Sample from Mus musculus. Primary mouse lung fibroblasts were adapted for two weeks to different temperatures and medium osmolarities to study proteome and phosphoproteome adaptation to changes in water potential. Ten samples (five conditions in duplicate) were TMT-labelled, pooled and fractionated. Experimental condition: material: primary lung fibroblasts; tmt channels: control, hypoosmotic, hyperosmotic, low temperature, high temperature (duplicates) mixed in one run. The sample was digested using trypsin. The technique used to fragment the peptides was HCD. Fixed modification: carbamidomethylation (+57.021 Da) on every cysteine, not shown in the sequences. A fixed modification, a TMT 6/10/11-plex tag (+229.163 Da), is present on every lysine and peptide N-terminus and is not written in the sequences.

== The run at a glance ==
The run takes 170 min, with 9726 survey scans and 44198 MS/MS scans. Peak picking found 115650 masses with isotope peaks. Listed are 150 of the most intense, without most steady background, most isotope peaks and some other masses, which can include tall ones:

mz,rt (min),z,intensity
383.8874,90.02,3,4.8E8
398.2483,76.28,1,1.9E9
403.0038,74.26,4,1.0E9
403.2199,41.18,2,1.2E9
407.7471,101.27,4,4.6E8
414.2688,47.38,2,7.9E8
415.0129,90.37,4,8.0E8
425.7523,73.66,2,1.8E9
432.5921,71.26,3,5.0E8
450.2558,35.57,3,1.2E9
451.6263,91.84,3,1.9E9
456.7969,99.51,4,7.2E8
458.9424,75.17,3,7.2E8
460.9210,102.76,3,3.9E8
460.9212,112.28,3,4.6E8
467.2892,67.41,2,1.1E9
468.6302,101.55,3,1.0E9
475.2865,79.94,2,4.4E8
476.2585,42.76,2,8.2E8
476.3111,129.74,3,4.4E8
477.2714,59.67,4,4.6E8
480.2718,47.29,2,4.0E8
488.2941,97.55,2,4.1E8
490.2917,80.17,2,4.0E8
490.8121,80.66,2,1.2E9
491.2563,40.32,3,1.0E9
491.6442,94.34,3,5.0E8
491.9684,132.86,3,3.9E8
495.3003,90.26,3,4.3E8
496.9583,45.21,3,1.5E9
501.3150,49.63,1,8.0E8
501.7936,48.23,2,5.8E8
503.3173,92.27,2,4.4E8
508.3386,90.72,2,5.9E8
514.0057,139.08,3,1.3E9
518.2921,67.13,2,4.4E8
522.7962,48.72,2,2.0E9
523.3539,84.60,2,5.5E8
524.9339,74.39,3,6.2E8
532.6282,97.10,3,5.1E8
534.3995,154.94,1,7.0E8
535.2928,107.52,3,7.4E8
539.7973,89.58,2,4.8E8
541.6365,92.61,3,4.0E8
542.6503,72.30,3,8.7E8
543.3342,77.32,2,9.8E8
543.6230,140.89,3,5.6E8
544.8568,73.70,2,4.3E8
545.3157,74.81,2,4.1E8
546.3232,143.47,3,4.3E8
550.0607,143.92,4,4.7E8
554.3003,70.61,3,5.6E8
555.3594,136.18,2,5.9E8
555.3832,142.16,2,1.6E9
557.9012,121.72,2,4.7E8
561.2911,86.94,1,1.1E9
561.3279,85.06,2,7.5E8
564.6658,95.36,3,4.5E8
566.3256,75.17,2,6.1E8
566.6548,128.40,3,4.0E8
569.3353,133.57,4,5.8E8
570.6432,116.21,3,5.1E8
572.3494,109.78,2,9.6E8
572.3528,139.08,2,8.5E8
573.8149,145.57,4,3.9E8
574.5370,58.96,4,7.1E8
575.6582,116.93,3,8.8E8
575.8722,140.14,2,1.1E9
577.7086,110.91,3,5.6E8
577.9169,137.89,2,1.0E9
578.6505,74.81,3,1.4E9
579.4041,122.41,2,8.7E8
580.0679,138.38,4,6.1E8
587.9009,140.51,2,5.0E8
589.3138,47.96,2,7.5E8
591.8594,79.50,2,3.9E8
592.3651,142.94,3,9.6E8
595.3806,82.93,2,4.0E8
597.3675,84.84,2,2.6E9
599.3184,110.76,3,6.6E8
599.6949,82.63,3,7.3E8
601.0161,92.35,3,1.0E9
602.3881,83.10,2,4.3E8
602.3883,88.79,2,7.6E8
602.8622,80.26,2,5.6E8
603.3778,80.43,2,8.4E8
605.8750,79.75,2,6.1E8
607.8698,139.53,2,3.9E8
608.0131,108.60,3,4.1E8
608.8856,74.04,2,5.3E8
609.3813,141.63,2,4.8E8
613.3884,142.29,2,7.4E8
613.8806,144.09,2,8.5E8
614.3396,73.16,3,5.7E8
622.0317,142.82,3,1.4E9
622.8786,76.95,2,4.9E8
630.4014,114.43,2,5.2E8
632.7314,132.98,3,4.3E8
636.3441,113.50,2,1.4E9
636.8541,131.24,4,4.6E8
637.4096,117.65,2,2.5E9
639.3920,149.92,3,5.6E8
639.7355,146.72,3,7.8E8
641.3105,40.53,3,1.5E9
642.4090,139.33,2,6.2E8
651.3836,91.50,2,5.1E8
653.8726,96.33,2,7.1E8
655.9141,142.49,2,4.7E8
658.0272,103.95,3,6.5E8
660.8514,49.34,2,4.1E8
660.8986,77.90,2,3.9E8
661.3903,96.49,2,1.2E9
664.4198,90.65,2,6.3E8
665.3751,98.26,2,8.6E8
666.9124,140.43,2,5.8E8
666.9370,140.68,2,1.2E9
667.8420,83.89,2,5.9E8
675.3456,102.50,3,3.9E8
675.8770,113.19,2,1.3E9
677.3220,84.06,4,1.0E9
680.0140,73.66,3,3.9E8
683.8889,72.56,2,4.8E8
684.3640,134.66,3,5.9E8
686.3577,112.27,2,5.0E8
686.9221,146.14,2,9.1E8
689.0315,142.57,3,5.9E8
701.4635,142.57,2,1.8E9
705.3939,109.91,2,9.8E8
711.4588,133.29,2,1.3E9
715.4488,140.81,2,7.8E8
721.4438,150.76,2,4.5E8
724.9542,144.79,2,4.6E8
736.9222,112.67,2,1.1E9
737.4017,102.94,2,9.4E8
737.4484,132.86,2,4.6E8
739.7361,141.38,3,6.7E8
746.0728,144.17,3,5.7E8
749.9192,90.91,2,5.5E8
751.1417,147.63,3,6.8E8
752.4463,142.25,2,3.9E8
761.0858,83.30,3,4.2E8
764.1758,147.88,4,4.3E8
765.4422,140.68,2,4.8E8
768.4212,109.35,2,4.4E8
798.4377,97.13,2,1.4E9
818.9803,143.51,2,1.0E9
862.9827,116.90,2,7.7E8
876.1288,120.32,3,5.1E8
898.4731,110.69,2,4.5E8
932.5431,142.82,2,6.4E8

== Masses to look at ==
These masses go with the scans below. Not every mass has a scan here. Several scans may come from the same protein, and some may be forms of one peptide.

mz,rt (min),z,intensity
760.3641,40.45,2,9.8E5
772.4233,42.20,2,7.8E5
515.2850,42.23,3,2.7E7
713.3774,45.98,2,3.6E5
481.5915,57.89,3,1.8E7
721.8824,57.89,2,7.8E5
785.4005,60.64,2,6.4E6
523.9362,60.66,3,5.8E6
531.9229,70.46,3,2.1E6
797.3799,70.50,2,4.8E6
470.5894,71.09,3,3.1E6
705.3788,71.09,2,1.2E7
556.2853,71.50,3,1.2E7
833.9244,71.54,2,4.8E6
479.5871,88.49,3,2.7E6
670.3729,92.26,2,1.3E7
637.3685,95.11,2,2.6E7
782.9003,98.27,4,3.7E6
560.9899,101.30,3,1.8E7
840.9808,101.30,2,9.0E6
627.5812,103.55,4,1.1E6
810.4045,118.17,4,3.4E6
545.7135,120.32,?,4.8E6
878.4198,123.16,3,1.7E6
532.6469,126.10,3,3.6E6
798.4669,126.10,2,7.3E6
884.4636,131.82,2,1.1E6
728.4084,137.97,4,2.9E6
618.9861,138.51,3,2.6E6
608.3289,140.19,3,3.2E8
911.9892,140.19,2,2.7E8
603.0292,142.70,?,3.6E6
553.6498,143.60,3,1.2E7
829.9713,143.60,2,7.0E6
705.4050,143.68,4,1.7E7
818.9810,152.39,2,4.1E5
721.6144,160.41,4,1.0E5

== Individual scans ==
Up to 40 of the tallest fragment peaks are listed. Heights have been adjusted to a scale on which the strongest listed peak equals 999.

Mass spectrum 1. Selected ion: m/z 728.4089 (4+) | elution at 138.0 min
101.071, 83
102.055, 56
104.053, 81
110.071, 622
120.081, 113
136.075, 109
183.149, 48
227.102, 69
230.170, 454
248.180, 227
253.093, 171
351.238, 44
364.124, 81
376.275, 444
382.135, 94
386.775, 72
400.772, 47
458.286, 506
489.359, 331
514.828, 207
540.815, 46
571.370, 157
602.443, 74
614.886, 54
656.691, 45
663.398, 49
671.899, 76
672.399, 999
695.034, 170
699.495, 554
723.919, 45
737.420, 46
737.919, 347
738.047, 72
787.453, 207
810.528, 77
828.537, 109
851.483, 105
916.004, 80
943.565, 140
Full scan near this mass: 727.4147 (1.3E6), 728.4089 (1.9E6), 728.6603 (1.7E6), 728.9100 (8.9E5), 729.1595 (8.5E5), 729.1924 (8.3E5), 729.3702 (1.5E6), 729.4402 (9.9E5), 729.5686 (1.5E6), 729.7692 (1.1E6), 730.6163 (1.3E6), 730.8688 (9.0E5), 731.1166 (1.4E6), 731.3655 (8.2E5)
Putative peptide: KNVDLLSDMVQEHDEPILK
Estimated confidence: firm
Peak identities:
101.07: imm Q
102.06: imm E
104.05: imm M
110.07: imm H
227.10: int. EP
230.17: tag ion
253.09: int. HD
351.24: b2++
364.12: int. EHD-H2O
376.28: y1+
382.14: int. EHD
400.77: b3++
458.29: b4++
489.36: y2+
514.83: b5++
540.82: y7++
571.37: b6++
602.44: y3+
614.89: b7++
656.69: b13+++
663.40: b8-H2O++
672.40: b8++
695.03: b14+++
699.50: y4+
737.92: b9++
738.05: b15+++
787.45: b10++
810.53: y5-H2O+
828.54: y5+
851.48: b11++
916.00: b12++
943.57: y6+

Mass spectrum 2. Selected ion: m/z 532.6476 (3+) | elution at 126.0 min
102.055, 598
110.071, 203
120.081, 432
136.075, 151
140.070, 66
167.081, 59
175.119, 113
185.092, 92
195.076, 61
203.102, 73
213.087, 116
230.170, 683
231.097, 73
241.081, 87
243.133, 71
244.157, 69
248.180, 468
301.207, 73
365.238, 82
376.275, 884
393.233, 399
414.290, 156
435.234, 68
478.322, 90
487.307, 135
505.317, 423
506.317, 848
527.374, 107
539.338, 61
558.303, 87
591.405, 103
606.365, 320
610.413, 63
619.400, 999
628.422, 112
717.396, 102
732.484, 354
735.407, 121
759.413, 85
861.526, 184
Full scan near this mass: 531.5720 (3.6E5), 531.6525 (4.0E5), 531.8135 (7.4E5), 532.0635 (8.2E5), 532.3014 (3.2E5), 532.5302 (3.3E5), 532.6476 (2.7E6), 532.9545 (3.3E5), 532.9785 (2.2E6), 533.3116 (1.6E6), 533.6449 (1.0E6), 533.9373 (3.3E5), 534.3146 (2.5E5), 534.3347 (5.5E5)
Putative peptide: YLLLEETEK
Estimated confidence: firm
Peak identities:
102.06: imm E
136.08: imm Y
203.10: int. ET-CO
213.09: int. ET-H2O
230.17: tag ion
231.10: int. ET
243.13: int. LE
244.16: y2-H2O++
365.24: a1+
376.28: y1+
393.23: b1+
478.32: a2+
487.31: y2-H2O+
505.32: y2+
506.32: b2+
591.41: a3+
606.37: y3+
619.40: b3+
717.40: y4-H2O+
732.48: b4+
735.41: y4+
861.53: b5+

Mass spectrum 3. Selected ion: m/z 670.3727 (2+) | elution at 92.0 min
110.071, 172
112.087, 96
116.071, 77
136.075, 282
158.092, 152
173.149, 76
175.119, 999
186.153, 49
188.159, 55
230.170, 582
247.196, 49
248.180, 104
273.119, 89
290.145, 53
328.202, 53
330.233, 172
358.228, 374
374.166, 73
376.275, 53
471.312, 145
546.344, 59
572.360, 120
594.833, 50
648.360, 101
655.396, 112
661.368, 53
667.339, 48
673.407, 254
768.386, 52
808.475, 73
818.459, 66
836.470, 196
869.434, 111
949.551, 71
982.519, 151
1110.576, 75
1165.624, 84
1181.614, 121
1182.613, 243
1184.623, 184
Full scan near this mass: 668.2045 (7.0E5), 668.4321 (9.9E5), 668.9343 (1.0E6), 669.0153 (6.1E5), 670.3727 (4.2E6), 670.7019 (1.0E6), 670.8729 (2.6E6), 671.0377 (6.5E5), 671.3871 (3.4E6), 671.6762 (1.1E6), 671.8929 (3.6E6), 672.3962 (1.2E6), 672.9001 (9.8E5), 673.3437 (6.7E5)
Putative peptide: QLTTYLTDR
Estimated confidence: firm
Peak identities:
112.09: imm R-NH3
136.08: imm Y
158.09: y1-NH3+
175.12: y1+
230.17: tag ion
273.12: y2-NH3+
290.15: y2+
330.23: a1+
358.23: b1+
374.17: y3-NH3+
471.31: b2+
572.36: b3+
655.40: b4-H2O+
661.37: parent-H2O++
667.34: y5+
673.41: b4+
768.39: y6+
808.48: a5+
818.46: b5-H2O+
836.47: b5+
869.43: y7+
949.55: b6+
982.52: y8+
1165.62: b8+

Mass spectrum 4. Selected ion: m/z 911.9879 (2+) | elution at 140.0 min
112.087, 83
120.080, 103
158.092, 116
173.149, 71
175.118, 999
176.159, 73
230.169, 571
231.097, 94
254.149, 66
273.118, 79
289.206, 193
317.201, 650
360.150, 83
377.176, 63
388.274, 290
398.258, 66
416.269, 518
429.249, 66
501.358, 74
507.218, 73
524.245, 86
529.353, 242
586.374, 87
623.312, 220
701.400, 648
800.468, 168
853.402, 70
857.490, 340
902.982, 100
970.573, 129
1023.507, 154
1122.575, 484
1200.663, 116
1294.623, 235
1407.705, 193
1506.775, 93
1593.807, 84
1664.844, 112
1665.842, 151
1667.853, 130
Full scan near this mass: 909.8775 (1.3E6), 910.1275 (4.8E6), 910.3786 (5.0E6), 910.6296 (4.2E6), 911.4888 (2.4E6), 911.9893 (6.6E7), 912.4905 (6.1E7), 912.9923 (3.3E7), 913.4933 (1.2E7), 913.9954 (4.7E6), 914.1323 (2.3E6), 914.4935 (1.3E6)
Putative peptide: SVLGDVGITEVFSDR
Estimated confidence: firm
Peak identities:
112.09: imm R-NH3
120.08: imm F
158.09: y1-NH3+
175.12: y1+
230.17: tag ion
231.10: int. TE
273.12: y2-NH3+
289.21: a1+
317.20: b1+
360.15: y3-NH3+
377.18: y3+
388.27: a2+
398.26: b2-H2O+
416.27: b2+
501.36: a3+
507.22: y4-NH3+
524.25: y4+
529.35: b3+
586.37: b4+
623.31: y5+
701.40: b5+
800.47: b6+
853.40: y7+
857.49: b7+
902.98: parent-H2O++
970.57: b8+
1023.51: y9+
1122.58: y10+
1200.66: b10+
1294.62: y12+
1407.71: y13+
1506.78: y14+

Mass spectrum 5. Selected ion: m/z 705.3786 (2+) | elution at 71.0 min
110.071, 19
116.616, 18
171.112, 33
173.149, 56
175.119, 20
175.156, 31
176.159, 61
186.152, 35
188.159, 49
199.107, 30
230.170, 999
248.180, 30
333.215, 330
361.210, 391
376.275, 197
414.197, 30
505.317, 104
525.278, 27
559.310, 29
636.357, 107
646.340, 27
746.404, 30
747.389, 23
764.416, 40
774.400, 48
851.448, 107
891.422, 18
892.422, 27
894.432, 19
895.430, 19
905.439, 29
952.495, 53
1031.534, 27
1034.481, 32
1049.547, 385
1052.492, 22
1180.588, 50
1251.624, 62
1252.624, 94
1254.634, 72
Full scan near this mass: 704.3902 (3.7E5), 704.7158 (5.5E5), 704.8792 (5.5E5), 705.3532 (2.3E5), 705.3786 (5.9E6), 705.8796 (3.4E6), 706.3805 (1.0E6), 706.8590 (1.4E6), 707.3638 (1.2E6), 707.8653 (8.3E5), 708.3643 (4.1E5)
Putative peptide: MPTSQMEK
Estimated confidence: firm
Peak identities:
171.11: int. PT-CO
199.11: int. PT
230.17: tag ion
333.22: a1+
361.21: b1+
376.28: y1+
414.20: int. PTSQ
505.32: y2+
525.28: y7++
559.31: b3+
636.36: y3+
646.34: b4+
746.40: y4-H2O+
747.39: y4-NH3+
764.42: y4+
774.40: b5+
851.45: y5+
905.44: b6+
952.50: y6+
1031.53: y7-H2O+
1034.48: b7+
1049.55: y7+

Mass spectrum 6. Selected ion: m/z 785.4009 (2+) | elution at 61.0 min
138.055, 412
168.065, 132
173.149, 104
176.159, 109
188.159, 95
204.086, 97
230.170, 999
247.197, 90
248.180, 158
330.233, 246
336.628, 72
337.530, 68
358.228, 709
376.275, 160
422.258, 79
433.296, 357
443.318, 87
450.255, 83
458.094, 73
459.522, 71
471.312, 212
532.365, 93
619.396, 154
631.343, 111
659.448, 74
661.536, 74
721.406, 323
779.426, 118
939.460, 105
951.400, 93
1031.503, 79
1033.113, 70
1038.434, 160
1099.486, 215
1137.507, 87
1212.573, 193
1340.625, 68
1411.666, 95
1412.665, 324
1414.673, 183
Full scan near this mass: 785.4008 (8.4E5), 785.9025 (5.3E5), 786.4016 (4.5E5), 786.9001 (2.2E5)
Putative peptide: QICCCSVGK
Estimated confidence: tentative
Alternative assignments: QLCCCSVGK - speculative
Peak identities (best match):
230.17: tag ion
330.23: a1+
358.23: b1+
376.28: y1+
433.30: y2+
443.32: a2+
471.31: b2+
532.37: y3+
619.40: y4+
631.34: b3+
779.43: y5+
939.46: y6+
951.40: b5+
1038.43: b6+
1099.49: y7+
1137.51: b7+
1212.57: y8+

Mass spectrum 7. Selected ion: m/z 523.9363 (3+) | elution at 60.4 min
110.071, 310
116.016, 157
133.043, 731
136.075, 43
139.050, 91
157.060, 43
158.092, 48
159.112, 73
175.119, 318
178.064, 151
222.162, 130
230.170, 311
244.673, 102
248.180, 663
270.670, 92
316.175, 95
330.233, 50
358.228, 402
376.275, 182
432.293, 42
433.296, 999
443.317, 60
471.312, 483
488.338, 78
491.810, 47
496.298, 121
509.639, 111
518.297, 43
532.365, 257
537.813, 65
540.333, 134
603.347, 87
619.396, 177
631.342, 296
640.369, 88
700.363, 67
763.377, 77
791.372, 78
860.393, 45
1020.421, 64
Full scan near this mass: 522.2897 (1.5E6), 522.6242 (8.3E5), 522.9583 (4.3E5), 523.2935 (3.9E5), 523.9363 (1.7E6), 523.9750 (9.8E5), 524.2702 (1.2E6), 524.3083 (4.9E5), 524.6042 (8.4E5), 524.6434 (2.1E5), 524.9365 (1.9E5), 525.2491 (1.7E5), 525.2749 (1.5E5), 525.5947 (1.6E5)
Putative peptide: QICCCSVGK
Estimated confidence: tentative
Alternative assignments: QLCCCSVGK - speculative
Peak identities (best match):
133.04: imm C(cam)
230.17: tag ion
330.23: a1+
358.23: b1+
376.28: y1+
433.30: y2+
443.32: a2+
471.31: b2+
532.37: y3+
603.35: a3+
619.40: y4+
631.34: b3+
763.38: a4+
791.37: b4+
1020.42: b6-H2O+

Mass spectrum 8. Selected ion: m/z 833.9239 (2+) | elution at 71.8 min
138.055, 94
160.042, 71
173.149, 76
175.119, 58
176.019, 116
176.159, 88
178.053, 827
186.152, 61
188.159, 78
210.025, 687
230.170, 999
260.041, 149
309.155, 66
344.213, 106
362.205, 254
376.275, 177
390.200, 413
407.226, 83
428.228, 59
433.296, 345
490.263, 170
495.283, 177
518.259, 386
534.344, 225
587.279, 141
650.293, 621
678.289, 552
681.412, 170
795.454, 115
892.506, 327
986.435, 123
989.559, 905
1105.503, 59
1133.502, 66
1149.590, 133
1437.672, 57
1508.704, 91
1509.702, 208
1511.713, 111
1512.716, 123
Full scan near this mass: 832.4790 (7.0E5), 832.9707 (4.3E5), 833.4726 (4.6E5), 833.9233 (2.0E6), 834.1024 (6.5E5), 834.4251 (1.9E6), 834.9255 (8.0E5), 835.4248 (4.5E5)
Putative peptide: CQCPPNFTGK
Estimated confidence: firm
Peak identities:
230.17: tag ion
309.16: int. PPN
362.21: a1+
376.28: y1+
390.20: b1+
433.30: y2+
490.26: a2+
495.28: y7++
518.26: b2+
534.34: y3+
650.29: a3+
678.29: b3+
681.41: y4+
795.45: y5+
892.51: y6+
986.44: b6+
989.56: y7+
1105.50: a7+
1133.50: b7+
1149.59: y8+

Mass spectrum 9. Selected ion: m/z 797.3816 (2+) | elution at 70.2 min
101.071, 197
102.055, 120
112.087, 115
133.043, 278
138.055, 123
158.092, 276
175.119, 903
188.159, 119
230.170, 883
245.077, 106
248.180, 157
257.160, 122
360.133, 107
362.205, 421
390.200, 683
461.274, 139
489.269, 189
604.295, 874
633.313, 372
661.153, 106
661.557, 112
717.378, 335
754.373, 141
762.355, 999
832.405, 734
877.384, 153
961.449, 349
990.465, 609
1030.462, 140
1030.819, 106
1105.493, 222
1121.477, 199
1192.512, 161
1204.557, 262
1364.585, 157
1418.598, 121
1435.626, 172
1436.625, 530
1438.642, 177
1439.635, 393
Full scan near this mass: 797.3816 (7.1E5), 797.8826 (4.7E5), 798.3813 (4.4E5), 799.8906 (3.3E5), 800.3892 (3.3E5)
Putative peptide: CVDIDECAQVR
Estimated confidence: firm
Peak identities:
101.07: imm Q
102.06: imm E
112.09: imm R-NH3
133.04: imm C(cam)
158.09: y1-NH3+
175.12: y1+
230.17: tag ion
245.08: int. DE
257.16: y2-NH3+
360.13: int. CAQ
362.21: a1+
390.20: b1+
461.27: a2+
489.27: b2+
604.30: b3+
633.31: y5+
717.38: b4+
762.36: y6+
832.41: b5+
877.38: y7+
961.45: b6+
990.47: y8+
1105.49: y9+
1121.48: b7+
1192.51: b8+
1204.56: y10+

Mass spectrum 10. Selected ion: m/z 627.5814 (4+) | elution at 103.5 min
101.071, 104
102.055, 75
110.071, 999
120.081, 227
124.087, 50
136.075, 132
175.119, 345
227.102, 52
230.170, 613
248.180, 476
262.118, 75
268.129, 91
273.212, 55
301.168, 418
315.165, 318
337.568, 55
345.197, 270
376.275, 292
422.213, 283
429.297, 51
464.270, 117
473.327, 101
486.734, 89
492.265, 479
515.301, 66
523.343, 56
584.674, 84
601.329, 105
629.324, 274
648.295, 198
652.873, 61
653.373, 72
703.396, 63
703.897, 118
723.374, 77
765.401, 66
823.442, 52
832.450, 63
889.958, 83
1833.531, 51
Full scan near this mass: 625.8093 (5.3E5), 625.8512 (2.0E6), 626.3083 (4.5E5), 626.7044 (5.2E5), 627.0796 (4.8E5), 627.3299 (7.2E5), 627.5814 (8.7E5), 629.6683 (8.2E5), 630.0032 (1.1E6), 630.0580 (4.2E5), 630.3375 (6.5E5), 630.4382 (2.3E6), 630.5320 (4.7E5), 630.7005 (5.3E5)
Putative peptide: DFHVDEQTTVKVPMMNR with an M+2 precursor
Estimated confidence: firm
Peak identities:
101.07: imm Q
102.06: imm E
110.07: imm H
120.08: imm F
175.12: y1+
230.17: tag ion
315.17: b3++
345.20: b1+
422.21: b5++
464.27: a2+
486.73: b6++
492.27: b2+
601.33: a3+
629.32: b3+
648.30: y5+
652.87: y9++
653.37: y9++ isotope
703.40: y10++
703.90: y10++ isotope

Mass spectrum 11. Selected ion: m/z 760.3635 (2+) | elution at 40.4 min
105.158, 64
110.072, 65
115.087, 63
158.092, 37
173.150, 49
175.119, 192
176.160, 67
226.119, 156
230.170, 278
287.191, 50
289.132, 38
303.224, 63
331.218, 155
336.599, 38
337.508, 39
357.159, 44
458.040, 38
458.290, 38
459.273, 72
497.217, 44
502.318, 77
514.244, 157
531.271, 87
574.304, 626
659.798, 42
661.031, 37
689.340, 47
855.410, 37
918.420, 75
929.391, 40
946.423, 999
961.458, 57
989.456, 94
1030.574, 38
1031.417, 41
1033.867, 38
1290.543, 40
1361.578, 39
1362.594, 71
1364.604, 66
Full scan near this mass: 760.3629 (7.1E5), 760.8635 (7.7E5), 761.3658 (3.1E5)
Putative peptide: TQDPCSAPQMR
Estimated confidence: firm
Peak identities:
158.09: y1-NH3+
175.12: y1+
226.12: int. PQ
230.17: tag ion
289.13: y2-NH3+
303.22: a1+
331.22: b1+
357.16: int. PQM
459.27: b2+
514.24: y4-NH3+
531.27: y4+
574.30: b3+
689.34: y6+
918.42: b6+
929.39: y8-NH3+
946.42: y8+
961.46: a7+
989.46: b7+

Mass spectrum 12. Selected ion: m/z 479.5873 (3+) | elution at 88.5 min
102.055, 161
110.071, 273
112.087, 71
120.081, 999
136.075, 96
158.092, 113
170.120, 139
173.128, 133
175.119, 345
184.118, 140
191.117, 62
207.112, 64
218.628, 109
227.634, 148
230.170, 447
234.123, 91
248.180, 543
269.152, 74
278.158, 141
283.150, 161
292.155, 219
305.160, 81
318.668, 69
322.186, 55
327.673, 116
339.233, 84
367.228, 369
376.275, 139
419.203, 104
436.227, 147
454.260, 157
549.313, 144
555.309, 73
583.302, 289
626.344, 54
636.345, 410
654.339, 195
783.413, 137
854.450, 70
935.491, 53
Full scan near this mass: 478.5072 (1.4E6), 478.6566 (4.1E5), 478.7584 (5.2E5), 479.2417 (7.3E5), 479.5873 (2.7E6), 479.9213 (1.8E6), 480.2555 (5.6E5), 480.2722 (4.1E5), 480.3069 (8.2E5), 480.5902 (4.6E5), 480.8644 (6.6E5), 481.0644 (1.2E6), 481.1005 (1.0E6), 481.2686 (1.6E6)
Putative peptide: HSEAFSINFR
Estimated confidence: firm
Peak identities:
102.06: imm E
110.07: imm H
112.09: imm R-NH3
120.08: imm F
158.09: y1-NH3+
175.12: y1+
184.12: b1++
218.63: b2-H2O++
227.63: b2++
230.17: tag ion
283.15: b3-H2O++
292.16: b3++
305.16: y2-NH3+
318.67: b4-H2O++
322.19: y2+
327.67: b4++
339.23: a1+
367.23: b1+
419.20: y3-NH3+
436.23: y3+
454.26: b2+
549.31: y4+
555.31: a3+
583.30: b3+
626.34: a4+
636.35: y5+
654.34: b4+
783.41: y6+
854.45: y7+

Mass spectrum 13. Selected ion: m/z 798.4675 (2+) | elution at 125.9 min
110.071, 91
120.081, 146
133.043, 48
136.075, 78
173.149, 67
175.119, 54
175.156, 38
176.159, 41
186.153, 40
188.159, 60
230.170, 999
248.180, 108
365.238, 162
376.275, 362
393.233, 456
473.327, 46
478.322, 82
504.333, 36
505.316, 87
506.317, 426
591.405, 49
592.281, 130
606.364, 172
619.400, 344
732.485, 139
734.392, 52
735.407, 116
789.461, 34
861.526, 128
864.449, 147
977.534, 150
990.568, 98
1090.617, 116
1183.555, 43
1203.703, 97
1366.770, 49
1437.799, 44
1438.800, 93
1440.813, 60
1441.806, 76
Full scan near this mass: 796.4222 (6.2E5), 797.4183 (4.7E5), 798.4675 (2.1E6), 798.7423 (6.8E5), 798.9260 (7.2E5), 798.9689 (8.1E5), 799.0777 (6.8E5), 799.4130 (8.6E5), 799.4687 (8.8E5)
The same neutral mass as scan 2, at another charge and at about the same time. The peaks in common include that scan's b2+, b3+, b4+, b5+, y1+, y2+, y3+ and y4+.
Putative peptide: YLLLEETEK
Estimated confidence: firm
Peak identities:
136.08: imm Y
230.17: tag ion
365.24: a1+
376.28: y1+
393.23: b1+
478.32: a2+
505.32: y2+
506.32: b2+
591.41: a3+
606.36: y3+
619.40: b3+
732.49: b4+
735.41: y4+
789.46: parent-H2O++
861.53: b5+
864.45: y5+
977.53: y6+
990.57: b6+
1090.62: y7+
1203.70: y8+

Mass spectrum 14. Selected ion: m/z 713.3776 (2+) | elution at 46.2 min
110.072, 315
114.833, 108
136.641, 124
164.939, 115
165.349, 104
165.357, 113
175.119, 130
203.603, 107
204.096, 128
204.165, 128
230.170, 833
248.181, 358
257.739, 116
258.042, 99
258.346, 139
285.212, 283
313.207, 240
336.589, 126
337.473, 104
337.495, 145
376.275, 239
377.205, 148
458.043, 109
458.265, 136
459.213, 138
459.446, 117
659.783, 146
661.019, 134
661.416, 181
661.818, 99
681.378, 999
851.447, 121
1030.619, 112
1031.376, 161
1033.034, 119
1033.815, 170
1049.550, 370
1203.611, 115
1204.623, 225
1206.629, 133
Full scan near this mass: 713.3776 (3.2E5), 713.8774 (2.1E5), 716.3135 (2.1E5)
Compared with scan 5, this peptide measures about 16.00 Da heavier. Shared peaks include that scan's y1+, y5+ and y7+. Shifted by that mass: that scan's b1+ to 377.21.
Putative peptide: M(+15.99)PTSQMEK
Estimated confidence: good
Peak identities:
230.17: tag ion
376.28: y1+
377.21: b1+
681.38: parent-CH4SO++
851.45: y5+
1049.55: y7+

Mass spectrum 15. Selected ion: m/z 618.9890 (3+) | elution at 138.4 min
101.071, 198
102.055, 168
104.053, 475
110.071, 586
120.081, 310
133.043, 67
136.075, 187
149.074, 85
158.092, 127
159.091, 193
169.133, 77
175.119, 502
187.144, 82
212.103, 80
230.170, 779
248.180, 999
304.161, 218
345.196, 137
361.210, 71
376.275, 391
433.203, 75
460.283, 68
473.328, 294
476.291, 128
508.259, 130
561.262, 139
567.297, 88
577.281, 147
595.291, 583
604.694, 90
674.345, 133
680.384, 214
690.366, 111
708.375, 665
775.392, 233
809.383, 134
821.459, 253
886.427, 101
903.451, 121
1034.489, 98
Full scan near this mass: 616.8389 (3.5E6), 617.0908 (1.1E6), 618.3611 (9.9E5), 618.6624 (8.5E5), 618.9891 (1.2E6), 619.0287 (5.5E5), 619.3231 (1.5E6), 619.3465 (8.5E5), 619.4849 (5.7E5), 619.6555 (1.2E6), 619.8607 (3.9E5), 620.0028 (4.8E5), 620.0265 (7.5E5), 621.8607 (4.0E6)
Putative peptide: DYSLIMQTLQEER
Estimated confidence: firm
Peak identities:
101.07: imm Q
102.06: imm E
104.05: imm M
136.08: imm Y
158.09: y1-NH3+
175.12: y1+
230.17: tag ion
304.16: y2+
345.20: b1+
433.20: y3+
508.26: b2+
561.26: y4+
567.30: a3+
577.28: b3-H2O+
595.29: b3+
674.35: y5+
680.38: a4+
690.37: b4-H2O+
708.38: b4+
775.39: y6+
821.46: b5+
886.43: y7-NH3+
903.45: y7+
1034.49: y8+

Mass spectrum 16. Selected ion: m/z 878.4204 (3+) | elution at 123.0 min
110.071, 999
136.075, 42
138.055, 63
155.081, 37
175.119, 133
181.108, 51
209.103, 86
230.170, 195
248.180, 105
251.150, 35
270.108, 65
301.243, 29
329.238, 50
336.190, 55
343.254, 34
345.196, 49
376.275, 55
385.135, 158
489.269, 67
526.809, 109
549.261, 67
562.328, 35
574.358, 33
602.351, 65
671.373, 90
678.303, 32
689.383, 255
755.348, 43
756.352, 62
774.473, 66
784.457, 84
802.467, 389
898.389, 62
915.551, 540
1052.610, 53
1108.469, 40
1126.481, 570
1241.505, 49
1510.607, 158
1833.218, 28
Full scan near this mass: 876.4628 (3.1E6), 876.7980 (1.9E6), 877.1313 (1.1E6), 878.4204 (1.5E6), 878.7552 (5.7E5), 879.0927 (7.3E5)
Putative peptide: VCISILHAPGDDPMGYESSAER
Estimated confidence: firm
Peak identities:
110.07: imm H
136.08: imm Y
155.08: int. PG
175.12: y1+
181.11: int. HA-CO
209.10: int. HA
230.17: tag ion
251.15: int. LH
270.11: int. PGD
301.24: a1+
329.24: b1+
385.14: int. PGDD
489.27: b2+
526.81: b7++
549.26: y5+
562.33: b8++
574.36: a3+
602.35: b3+
671.37: b4-H2O+
678.30: y6+
689.38: b4+
774.47: a5+
784.46: b5-H2O+
802.47: b5+
898.39: y8+
915.55: b6+
1052.61: b7+
1108.47: y10-H2O+
1126.48: y10+
1241.51: y11+
1510.61: y14+

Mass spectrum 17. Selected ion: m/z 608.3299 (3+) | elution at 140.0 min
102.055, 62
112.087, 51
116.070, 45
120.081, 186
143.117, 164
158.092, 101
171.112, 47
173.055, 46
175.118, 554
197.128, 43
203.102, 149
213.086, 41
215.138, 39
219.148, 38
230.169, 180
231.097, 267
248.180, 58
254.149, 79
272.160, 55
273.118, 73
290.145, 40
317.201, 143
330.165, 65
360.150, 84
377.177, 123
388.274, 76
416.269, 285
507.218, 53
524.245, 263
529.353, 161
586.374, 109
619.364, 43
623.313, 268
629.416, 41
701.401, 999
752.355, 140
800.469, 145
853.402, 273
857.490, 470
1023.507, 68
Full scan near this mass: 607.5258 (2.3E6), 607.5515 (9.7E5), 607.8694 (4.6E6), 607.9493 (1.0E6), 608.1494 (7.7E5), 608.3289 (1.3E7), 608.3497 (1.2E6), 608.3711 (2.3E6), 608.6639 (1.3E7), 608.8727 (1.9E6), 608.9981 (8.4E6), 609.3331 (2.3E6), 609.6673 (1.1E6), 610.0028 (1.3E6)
Same neutral mass as scan 4, at another charge and at about the same time. Recurring here: scan 4's b6+, b7+, y1+, y3+, y4+, y5+, y7+ and y9+.
Putative peptide: SVLGDVGITEVFSDR
Estimated confidence: firm
Peak identities:
102.06: imm E
112.09: imm R-NH3
120.08: imm F
143.12: int. LG-CO
158.09: y1-NH3+
171.11: int. LG
173.06: int. GD
175.12: y1+
197.13: int. IT-H2O
203.10: int. TE-CO
213.09: int. TE-H2O
215.14: int. IT
230.17: tag ion
231.10: int. TE
254.15: int. GIT-H2O
272.16: int. GIT
273.12: y2-NH3+
290.15: y2+
317.20: b1+
330.17: int. TEV
360.15: y3-NH3+
377.18: y3+
388.27: a2+
416.27: b2+
507.22: y4-NH3+
524.25: y4+
529.35: b3+
586.37: b4+
623.31: y5+
701.40: b5+
752.36: y6+
800.47: b6+
853.40: y7+
857.49: b7+
1023.51: y9+

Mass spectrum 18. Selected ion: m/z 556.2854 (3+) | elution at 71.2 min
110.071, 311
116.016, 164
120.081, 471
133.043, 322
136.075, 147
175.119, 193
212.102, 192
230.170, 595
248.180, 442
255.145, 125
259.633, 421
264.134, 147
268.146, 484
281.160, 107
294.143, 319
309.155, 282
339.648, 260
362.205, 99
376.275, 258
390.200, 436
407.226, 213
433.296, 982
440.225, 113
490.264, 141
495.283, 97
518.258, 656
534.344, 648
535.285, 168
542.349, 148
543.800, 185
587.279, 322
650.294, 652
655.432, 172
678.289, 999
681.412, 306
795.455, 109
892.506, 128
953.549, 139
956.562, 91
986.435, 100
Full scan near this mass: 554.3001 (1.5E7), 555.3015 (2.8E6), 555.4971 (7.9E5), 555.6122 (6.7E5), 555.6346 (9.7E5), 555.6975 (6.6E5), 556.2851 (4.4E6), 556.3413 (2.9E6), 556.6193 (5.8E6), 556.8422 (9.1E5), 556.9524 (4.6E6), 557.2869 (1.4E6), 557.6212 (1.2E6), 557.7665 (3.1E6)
Same neutral mass as scan 8, in a different charge state. Shared peaks include scan 8's b6+, y1+, y2+, y3+, y4+, y5+, y6+ and y7++.
Putative peptide: CQCPPNFTGK
Estimated confidence: firm
Peak identities:
120.08: imm F
133.04: imm C(cam)
212.10: int. PN
230.17: tag ion
309.16: int. PPN
362.21: a1+
376.28: y1+
390.20: b1+
433.30: y2+
490.26: a2+
495.28: y7++
518.26: b2+
534.34: y3+
650.29: a3+
678.29: b3+
681.41: y4+
795.46: y5+
892.51: y6+
986.44: b6+

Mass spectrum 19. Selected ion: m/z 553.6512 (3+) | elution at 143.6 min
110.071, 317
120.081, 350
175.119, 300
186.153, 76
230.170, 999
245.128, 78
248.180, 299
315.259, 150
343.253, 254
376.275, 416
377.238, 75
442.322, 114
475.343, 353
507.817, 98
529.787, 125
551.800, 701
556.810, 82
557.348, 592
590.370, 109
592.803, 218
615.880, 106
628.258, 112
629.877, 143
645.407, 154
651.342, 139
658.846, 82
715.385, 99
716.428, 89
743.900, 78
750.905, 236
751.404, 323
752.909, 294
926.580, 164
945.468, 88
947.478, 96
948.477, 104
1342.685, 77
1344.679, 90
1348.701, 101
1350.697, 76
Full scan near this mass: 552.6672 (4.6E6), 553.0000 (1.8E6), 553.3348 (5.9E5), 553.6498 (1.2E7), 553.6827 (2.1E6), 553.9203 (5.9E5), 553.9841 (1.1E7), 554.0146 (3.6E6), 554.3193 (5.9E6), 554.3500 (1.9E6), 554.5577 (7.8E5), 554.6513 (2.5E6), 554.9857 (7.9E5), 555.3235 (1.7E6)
Putative peptide: LVDTFLEDVK and a sodium ion in place of a proton (+21.982 Da), position not fixed by the fragments
Estimated confidence: good
Peak identities:
120.08: imm F
230.17: tag ion
315.26: a1+
343.25: b1+
376.28: y1+
442.32: b2+
475.34: y2+
551.80: y7++
557.35: b3+
590.37: y3+
658.85: y9++

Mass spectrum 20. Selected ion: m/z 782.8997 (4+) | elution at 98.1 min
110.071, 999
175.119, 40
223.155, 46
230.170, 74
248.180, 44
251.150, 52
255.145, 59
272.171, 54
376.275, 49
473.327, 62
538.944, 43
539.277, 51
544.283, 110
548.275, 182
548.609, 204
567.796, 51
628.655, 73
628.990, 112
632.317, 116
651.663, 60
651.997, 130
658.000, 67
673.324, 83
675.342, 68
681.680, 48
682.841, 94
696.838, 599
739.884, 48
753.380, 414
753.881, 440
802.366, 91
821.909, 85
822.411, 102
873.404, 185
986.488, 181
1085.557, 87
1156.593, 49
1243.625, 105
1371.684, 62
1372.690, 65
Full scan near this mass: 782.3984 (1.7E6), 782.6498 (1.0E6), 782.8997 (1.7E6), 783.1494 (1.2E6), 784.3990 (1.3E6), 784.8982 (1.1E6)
Putative peptide: KECEEEEIHIQSAVLAEEGQSPR with an M+2 precursor
Estimated confidence: firm
Peak identities:
110.07: imm H
175.12: y1+
223.16: int. IH-CO
230.17: tag ion
251.15: int. IH
255.15: y2-NH3+
272.17: y2+
544.28: y5+
548.28: b9+++
548.61: b9+++ isotope
567.80: b5++
628.66: b11+++
628.99: b11+++ isotope
632.32: b6++
673.32: y6+
696.84: b7++
753.38: b8++
753.88: b8++ isotope
802.37: y7+
821.91: b9++
822.41: b9++ isotope
873.40: y8+
986.49: y9+
1085.56: y10+
1156.59: y11+
1243.63: y12+
1371.68: y13+
1372.69: y13+ isotope

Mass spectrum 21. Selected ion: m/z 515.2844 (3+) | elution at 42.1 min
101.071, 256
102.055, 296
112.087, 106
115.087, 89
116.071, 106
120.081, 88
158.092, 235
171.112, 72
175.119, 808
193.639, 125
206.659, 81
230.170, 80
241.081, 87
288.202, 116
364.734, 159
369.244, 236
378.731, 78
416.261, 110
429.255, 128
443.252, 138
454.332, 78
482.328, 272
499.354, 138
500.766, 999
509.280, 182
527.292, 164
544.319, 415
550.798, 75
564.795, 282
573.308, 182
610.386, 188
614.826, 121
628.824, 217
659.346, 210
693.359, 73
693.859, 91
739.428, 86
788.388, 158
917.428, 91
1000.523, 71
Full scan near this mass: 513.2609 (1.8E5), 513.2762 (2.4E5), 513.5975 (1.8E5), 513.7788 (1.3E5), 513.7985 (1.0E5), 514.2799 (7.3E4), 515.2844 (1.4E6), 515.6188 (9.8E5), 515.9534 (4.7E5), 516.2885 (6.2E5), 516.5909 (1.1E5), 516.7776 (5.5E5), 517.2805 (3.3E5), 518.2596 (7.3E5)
Putative peptide: RLQEEDQQLR
Estimated confidence: firm
Peak identities:
101.07: imm Q
102.06: imm E
112.09: imm R-NH3
158.09: y1-NH3+
175.12: y1+
193.64: b1++
230.17: tag ion
288.20: y2+
378.73: b4++
416.26: y3+
443.25: b5++
482.33: b2-NH3+
499.35: b2+
500.77: b6++
509.28: parent-H2O+++
527.29: y4-NH3+
544.32: y4+
564.80: b7++
610.39: b3-NH3+
628.82: b8++
659.35: y5+
739.43: b4-NH3+
788.39: y6+
917.43: y7+
1000.52: b6+

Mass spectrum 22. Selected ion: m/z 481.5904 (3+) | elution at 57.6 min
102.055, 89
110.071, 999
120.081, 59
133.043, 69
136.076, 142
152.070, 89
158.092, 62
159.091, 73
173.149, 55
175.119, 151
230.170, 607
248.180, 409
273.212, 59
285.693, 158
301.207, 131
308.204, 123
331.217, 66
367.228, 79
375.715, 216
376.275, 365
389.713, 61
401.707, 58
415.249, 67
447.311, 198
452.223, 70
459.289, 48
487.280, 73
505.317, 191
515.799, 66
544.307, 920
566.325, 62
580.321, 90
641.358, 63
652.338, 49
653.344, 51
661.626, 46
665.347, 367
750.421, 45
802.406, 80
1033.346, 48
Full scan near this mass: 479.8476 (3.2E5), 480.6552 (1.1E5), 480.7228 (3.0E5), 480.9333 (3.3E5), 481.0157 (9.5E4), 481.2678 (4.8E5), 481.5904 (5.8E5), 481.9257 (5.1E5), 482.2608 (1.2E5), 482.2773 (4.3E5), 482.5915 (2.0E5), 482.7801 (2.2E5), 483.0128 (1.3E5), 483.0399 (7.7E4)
Putative peptide: AWGPHCEK
Estimated confidence: firm
Peak identities:
102.06: imm E
110.07: imm H
133.04: imm C(cam)
159.09: imm W
230.17: tag ion
273.21: a1+
301.21: b1+
376.28: y1+
389.71: b5++
401.71: y4++
459.29: a2+
487.28: b2+
505.32: y2+
544.31: b3+
641.36: b4+
665.35: y3+
802.41: y4+

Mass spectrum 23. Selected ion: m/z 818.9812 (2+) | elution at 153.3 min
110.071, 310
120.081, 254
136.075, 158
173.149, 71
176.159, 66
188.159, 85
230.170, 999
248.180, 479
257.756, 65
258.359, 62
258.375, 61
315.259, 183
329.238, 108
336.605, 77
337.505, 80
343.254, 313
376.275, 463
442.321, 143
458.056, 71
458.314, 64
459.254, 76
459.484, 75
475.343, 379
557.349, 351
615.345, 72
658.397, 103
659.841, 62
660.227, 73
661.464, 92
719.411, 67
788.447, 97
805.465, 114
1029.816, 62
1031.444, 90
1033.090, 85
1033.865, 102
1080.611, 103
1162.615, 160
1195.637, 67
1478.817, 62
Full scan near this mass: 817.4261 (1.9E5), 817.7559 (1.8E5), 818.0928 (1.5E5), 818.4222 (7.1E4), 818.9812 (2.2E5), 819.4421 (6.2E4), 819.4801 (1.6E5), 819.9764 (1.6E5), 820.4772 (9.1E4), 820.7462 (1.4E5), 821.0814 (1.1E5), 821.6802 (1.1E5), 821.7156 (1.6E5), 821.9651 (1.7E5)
Against scan 19, this peptide measures about 21.98 Da lighter. The peaks in common include that scan's b1+, b2+, b3+, y1+ and y2+.
Putative peptide: LVDTFLEDVK
Estimated confidence: firm
Peak identities:
120.08: imm F
230.17: tag ion
315.26: a1+
343.25: b1+
376.28: y1+
442.32: b2+
458.31: y2-NH3+
475.34: y2+
557.35: b3+
658.40: b4+
719.41: y4+
805.47: b5+
1080.61: y7+
1162.62: b8+
1195.64: y8+

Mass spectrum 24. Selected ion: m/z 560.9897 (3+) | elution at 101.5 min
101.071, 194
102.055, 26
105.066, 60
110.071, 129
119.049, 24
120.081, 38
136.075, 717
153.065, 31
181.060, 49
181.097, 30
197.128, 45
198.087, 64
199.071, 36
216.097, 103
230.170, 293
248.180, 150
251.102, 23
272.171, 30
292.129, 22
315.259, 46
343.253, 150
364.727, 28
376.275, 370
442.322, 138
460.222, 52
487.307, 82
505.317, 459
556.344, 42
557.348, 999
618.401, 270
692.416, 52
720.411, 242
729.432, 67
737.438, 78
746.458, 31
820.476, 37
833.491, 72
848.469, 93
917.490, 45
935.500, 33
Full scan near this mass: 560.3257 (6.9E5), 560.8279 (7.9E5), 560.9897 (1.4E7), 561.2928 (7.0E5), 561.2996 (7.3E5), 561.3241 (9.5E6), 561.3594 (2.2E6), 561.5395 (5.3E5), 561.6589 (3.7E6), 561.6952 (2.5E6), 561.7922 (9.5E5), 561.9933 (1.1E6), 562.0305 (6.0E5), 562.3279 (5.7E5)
Putative peptide: LVDYQSQLEK
Estimated confidence: firm
Peak identities:
101.07: imm Q
102.06: imm E
136.08: imm Y
198.09: int. QS-H2O
216.10: int. QS
230.17: tag ion
292.13: int. YQ
315.26: a1+
343.25: b1+
364.73: y4-H2O++
376.28: y1+
442.32: b2+
487.31: y2-H2O+
505.32: y2+
557.35: b3+
618.40: y3+
692.42: a4+
720.41: b4+
729.43: y4-NH3+
746.46: y4+
820.48: a5+
833.49: y5+
848.47: b5+
917.49: b6-H2O+
935.50: b6+

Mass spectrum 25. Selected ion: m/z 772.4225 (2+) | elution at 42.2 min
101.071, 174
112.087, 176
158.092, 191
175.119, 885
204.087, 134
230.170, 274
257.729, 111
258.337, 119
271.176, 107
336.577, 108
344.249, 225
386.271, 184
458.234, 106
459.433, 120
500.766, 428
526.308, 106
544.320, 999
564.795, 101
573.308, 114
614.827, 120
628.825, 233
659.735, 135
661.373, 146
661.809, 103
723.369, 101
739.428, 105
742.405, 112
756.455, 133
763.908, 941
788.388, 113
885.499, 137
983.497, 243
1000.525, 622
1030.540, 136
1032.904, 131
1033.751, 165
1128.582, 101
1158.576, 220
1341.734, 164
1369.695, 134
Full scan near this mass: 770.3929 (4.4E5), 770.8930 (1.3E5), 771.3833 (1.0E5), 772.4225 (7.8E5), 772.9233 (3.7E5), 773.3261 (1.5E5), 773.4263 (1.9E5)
Same neutral mass as scan 21, at another charge and at about the same time. Recurring here: scan 21's b6+, b6++, b7++, b8++, y1+, y4+ and y6+.
Putative peptide: RLQEEDQQLR
Estimated confidence: firm
Peak identities:
101.07: imm Q
112.09: imm R-NH3
158.09: y1-NH3+
175.12: y1+
230.17: tag ion
271.18: y2-NH3+
386.27: b1+
500.77: b6++
526.31: y4-H2O+
544.32: y4+
564.80: b7++
628.83: b8++
739.43: b4-NH3+
756.46: b4+
763.91: parent-NH3++
788.39: y6+
885.50: b5+
983.50: b6-NH3+
1000.53: b6+
1128.58: b7+
1158.58: y9+

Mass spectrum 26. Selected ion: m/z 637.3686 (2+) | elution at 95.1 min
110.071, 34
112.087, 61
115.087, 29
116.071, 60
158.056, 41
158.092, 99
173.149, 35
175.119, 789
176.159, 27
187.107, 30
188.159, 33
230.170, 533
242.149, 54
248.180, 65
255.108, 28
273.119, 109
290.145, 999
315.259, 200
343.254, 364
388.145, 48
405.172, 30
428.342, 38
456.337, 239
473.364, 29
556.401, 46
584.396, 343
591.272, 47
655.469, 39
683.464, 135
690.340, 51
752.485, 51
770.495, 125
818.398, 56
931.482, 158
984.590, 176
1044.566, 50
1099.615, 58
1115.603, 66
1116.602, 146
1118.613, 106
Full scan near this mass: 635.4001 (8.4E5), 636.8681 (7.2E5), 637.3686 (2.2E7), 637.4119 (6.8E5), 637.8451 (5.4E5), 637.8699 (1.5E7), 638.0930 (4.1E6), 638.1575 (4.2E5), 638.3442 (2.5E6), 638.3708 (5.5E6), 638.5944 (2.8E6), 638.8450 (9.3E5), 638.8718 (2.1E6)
Putative peptide: LLQVSVDDR
Estimated confidence: firm
Peak identities:
112.09: imm R-NH3
158.09: y1-NH3+
175.12: y1+
187.11: int. VS
230.17: tag ion
242.15: int. LQ
273.12: y2-NH3+
290.15: y2+
315.26: a1+
343.25: b1+
388.15: y3-NH3+
405.17: y3+
428.34: a2+
456.34: b2+
556.40: a3+
584.40: b3+
591.27: y5+
655.47: a4+
683.46: b4+
690.34: y6+
752.49: b5-H2O+
770.50: b5+
818.40: y7+
931.48: y8+
984.59: b7+
1099.62: b8+

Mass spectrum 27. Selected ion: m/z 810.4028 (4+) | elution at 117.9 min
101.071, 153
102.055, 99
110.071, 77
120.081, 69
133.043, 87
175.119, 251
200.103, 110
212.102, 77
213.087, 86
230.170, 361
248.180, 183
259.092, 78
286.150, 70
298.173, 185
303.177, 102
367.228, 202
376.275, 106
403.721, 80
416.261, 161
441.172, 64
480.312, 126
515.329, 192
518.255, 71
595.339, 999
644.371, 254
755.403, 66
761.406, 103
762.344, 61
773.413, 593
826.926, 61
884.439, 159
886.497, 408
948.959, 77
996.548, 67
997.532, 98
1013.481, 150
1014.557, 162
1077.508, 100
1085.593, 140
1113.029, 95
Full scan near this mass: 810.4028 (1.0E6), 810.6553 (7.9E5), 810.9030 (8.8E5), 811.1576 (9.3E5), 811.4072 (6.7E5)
Putative peptide: HLDPNNDEKMDEEQAQIEEVLQR
Estimated confidence: firm
Peak identities:
101.07: imm Q
102.06: imm E
110.07: imm H
175.12: y1+
200.10: int. QA
212.10: int. PN
213.09: int. DP
230.17: tag ion
259.09: int. EE
286.15: y2-NH3+
298.17: b3++
303.18: y2+
367.23: b1+
403.72: b5++
416.26: y3+
441.17: int. DPNN
480.31: b2+
515.33: y4+
518.26: b7++
595.34: b3+
644.37: y5+
755.40: y6-H2O+
761.41: b9++
773.41: y6+
826.93: b10++
884.44: b11++
886.50: y7+
948.96: b12++
996.55: y8-H2O+
997.53: y8-NH3+
1013.48: b13++
1014.56: y8+
1077.51: b14++
1085.59: y9+
1113.03: b15++

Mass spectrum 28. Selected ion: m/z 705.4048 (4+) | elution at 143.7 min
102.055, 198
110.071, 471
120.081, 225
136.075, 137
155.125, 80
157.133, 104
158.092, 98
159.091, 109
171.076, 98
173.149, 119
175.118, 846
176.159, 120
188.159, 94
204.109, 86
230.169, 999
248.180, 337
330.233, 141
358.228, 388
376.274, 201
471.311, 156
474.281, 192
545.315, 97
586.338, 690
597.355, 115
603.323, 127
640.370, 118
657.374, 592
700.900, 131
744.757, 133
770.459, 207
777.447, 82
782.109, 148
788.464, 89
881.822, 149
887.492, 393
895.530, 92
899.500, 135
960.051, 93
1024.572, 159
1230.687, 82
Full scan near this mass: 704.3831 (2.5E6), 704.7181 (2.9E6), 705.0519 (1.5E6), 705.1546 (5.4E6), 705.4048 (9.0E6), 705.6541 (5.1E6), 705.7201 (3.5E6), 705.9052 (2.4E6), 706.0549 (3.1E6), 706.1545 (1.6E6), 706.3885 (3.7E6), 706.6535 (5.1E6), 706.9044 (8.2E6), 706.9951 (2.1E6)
Putative peptide: QLDAIEETIKEKEEWLR with an M+1 precursor
Estimated confidence: firm
Peak identities:
102.06: imm E
158.09: y1-NH3+
159.09: imm W
175.12: y1+
230.17: tag ion
330.23: a1+
358.23: b1+
471.31: b2+
474.28: y3+
545.32: y6++
586.34: b3+
597.36: y10+++
603.32: y4+
640.37: y11+++
657.37: b4+
700.90: parent-NH3++++
744.76: y14+++
770.46: b5+
782.11: b14+++
788.46: y8++
881.82: b16+++
895.53: y10++
899.50: b6+
960.05: y11++
1024.57: y12++
1230.69: y16++

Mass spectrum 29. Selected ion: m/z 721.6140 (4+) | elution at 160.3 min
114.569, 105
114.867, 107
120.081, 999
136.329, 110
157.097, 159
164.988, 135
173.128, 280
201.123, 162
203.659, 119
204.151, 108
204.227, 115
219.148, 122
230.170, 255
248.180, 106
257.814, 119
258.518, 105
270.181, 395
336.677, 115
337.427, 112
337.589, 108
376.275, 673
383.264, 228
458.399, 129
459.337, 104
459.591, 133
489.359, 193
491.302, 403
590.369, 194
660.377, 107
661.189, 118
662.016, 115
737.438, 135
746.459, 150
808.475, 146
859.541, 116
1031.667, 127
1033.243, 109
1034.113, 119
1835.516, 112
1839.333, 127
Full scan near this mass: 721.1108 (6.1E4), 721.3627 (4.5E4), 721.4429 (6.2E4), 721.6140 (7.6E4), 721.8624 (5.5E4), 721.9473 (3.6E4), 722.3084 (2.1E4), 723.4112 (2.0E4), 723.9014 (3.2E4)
Putative peptide: no peptide assigned

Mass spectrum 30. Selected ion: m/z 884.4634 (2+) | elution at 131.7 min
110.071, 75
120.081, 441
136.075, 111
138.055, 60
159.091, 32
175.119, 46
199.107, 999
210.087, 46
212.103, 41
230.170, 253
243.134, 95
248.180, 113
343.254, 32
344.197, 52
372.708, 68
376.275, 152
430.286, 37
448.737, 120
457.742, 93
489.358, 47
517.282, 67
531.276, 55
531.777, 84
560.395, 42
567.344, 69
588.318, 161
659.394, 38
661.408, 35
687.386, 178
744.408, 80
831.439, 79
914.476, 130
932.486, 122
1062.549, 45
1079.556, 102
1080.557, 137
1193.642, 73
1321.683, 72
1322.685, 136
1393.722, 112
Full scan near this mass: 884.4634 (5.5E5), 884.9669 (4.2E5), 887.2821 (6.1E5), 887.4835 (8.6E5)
Putative peptide: GTEAVGSTFLEAIP(+15.99)M
Estimated confidence: tentative
Alternative assignments: GTEAVGSTFLEAIPM(+15.99) - speculative
Peak identities (best match):
120.08: imm F
230.17: tag ion
517.28: b3+
588.32: b4+
659.39: a5+
687.39: b5+
744.41: b6+
831.44: b7+
914.48: b8-H2O+
932.49: b8+
1079.56: b9+
1080.56: b9+ isotope
1321.68: b11+

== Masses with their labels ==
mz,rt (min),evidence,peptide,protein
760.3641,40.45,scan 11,TQDPCSAPQMR,Utrn
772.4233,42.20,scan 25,RLQEEDQQLR,Grb10
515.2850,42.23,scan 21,RLQEEDQQLR,Grb10
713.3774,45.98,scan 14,M(+15.99)PTSQMEK,Grb10
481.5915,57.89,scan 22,AWGPHCEK,Ltbp1
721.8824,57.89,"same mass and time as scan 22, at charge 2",AWGPHCEK,Ltbp1
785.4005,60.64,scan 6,QICCCSVGK (I or L uncertain),Ltbp1 (or a close relative)
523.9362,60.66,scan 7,QICCCSVGK (I or L uncertain),Ltbp1 (or a close relative)
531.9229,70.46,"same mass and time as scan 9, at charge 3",CVDIDECAQVR,Ltbp1
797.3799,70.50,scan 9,CVDIDECAQVR,Ltbp1
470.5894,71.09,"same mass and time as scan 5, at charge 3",MPTSQMEK,Grb10
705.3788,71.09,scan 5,MPTSQMEK,Grb10
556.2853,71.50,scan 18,CQCPPNFTGK,Ltbp1
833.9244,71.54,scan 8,CQCPPNFTGK,Ltbp1
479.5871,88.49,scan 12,HSEAFSINFR,"SERPINA1 of Bos taurus, a contaminant"
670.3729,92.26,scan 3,QLTTYLTDR,Utrn
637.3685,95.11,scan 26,LLQVSVDDR,Utrn
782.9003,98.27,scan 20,KECEEEEIHIQSAVLAEEGQSPR with an M+2 precursor,Utrn
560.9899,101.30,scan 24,LVDYQSQLEK,Utrn
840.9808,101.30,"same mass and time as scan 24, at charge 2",LVDYQSQLEK,Utrn
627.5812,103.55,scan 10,DFHVDEQTTVKVPMMNR with an M+2 precursor,"SERPINA1 of Bos taurus, a contaminant"
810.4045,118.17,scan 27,HLDPNNDEKMDEEQAQIEEVLQR,Utrn
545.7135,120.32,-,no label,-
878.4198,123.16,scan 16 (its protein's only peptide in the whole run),VCISILHAPGDDPMGYESSAER,Ube2g2 (rests on one peptide)
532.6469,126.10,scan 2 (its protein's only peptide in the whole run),YLLLEETEK,Mtss1 (or a close relative) (rests on one peptide)
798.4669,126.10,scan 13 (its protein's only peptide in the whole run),YLLLEETEK,Mtss1 (or a close relative) (rests on one peptide)
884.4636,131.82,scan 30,GTEAVGSTFLEAIP(+15.99)M (site uncertain),"SERPINA1 of Bos taurus, a contaminant"
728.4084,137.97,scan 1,KNVDLLSDMVQEHDEPILK,Nap1l1
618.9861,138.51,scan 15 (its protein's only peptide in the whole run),DYSLIMQTLQEER,Tmcc1 (rests on one peptide)
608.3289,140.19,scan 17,SVLGDVGITEVFSDR,"SERPINA1 of Bos taurus, a contaminant"
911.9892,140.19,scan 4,SVLGDVGITEVFSDR,"SERPINA1 of Bos taurus, a contaminant"
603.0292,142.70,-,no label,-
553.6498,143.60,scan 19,LVDTFLEDVK + a sodium ion in place of a proton (+21.982 Da) (site open),"SERPINA1 of Bos taurus, a contaminant"
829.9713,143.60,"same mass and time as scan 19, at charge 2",LVDTFLEDVK with a sodium ion in place of a proton (+21.982 Da); the site is not settled,"SERPINA1 of Bos taurus, a contaminant"
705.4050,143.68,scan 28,QLDAIEETIKEKEEWLR with an M+1 precursor,Utrn
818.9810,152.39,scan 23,LVDTFLEDVK,"SERPINA1 of Bos taurus, a contaminant"
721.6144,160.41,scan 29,no label,-

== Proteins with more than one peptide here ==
- Scans 3, 11, 20, 24, 26, 27 and 28: 7 peptides of Utrophin (Utrn, E9Q6R7). These scans cover residues 275-297, 806-822, 1099-1108, 1359-1367, 1793-1815, 2186-2196 and 2781-2789 of its 3430 residues.
- Scans 4, 10, 12, 17, 19, 23 and 30: 5 peptides of Alpha-1-antiproteinase (SERPINA1, P34955, Bos taurus), a common contaminant. These scans cover residues 148-157, 161-170, 229-245, 323-337 and 366-380 of its 416 residues.
- Scans 5, 14, 21 and 25: 2 peptides of Growth factor receptor-bound protein 10 (Grb10, Q60760). These scans cover residues 66-75 and 184-191 of its 621 residues.
- Scans 6, 7, 8, 9, 18 and 22: 4 peptides of Latent-transforming growth factor beta-binding protein 1 (Ltbp1, Q8CG19). These scans cover residues 411-420, 692-708 and 905-915 of its 1712 residues. 1 of the peptides could also come from a close relative.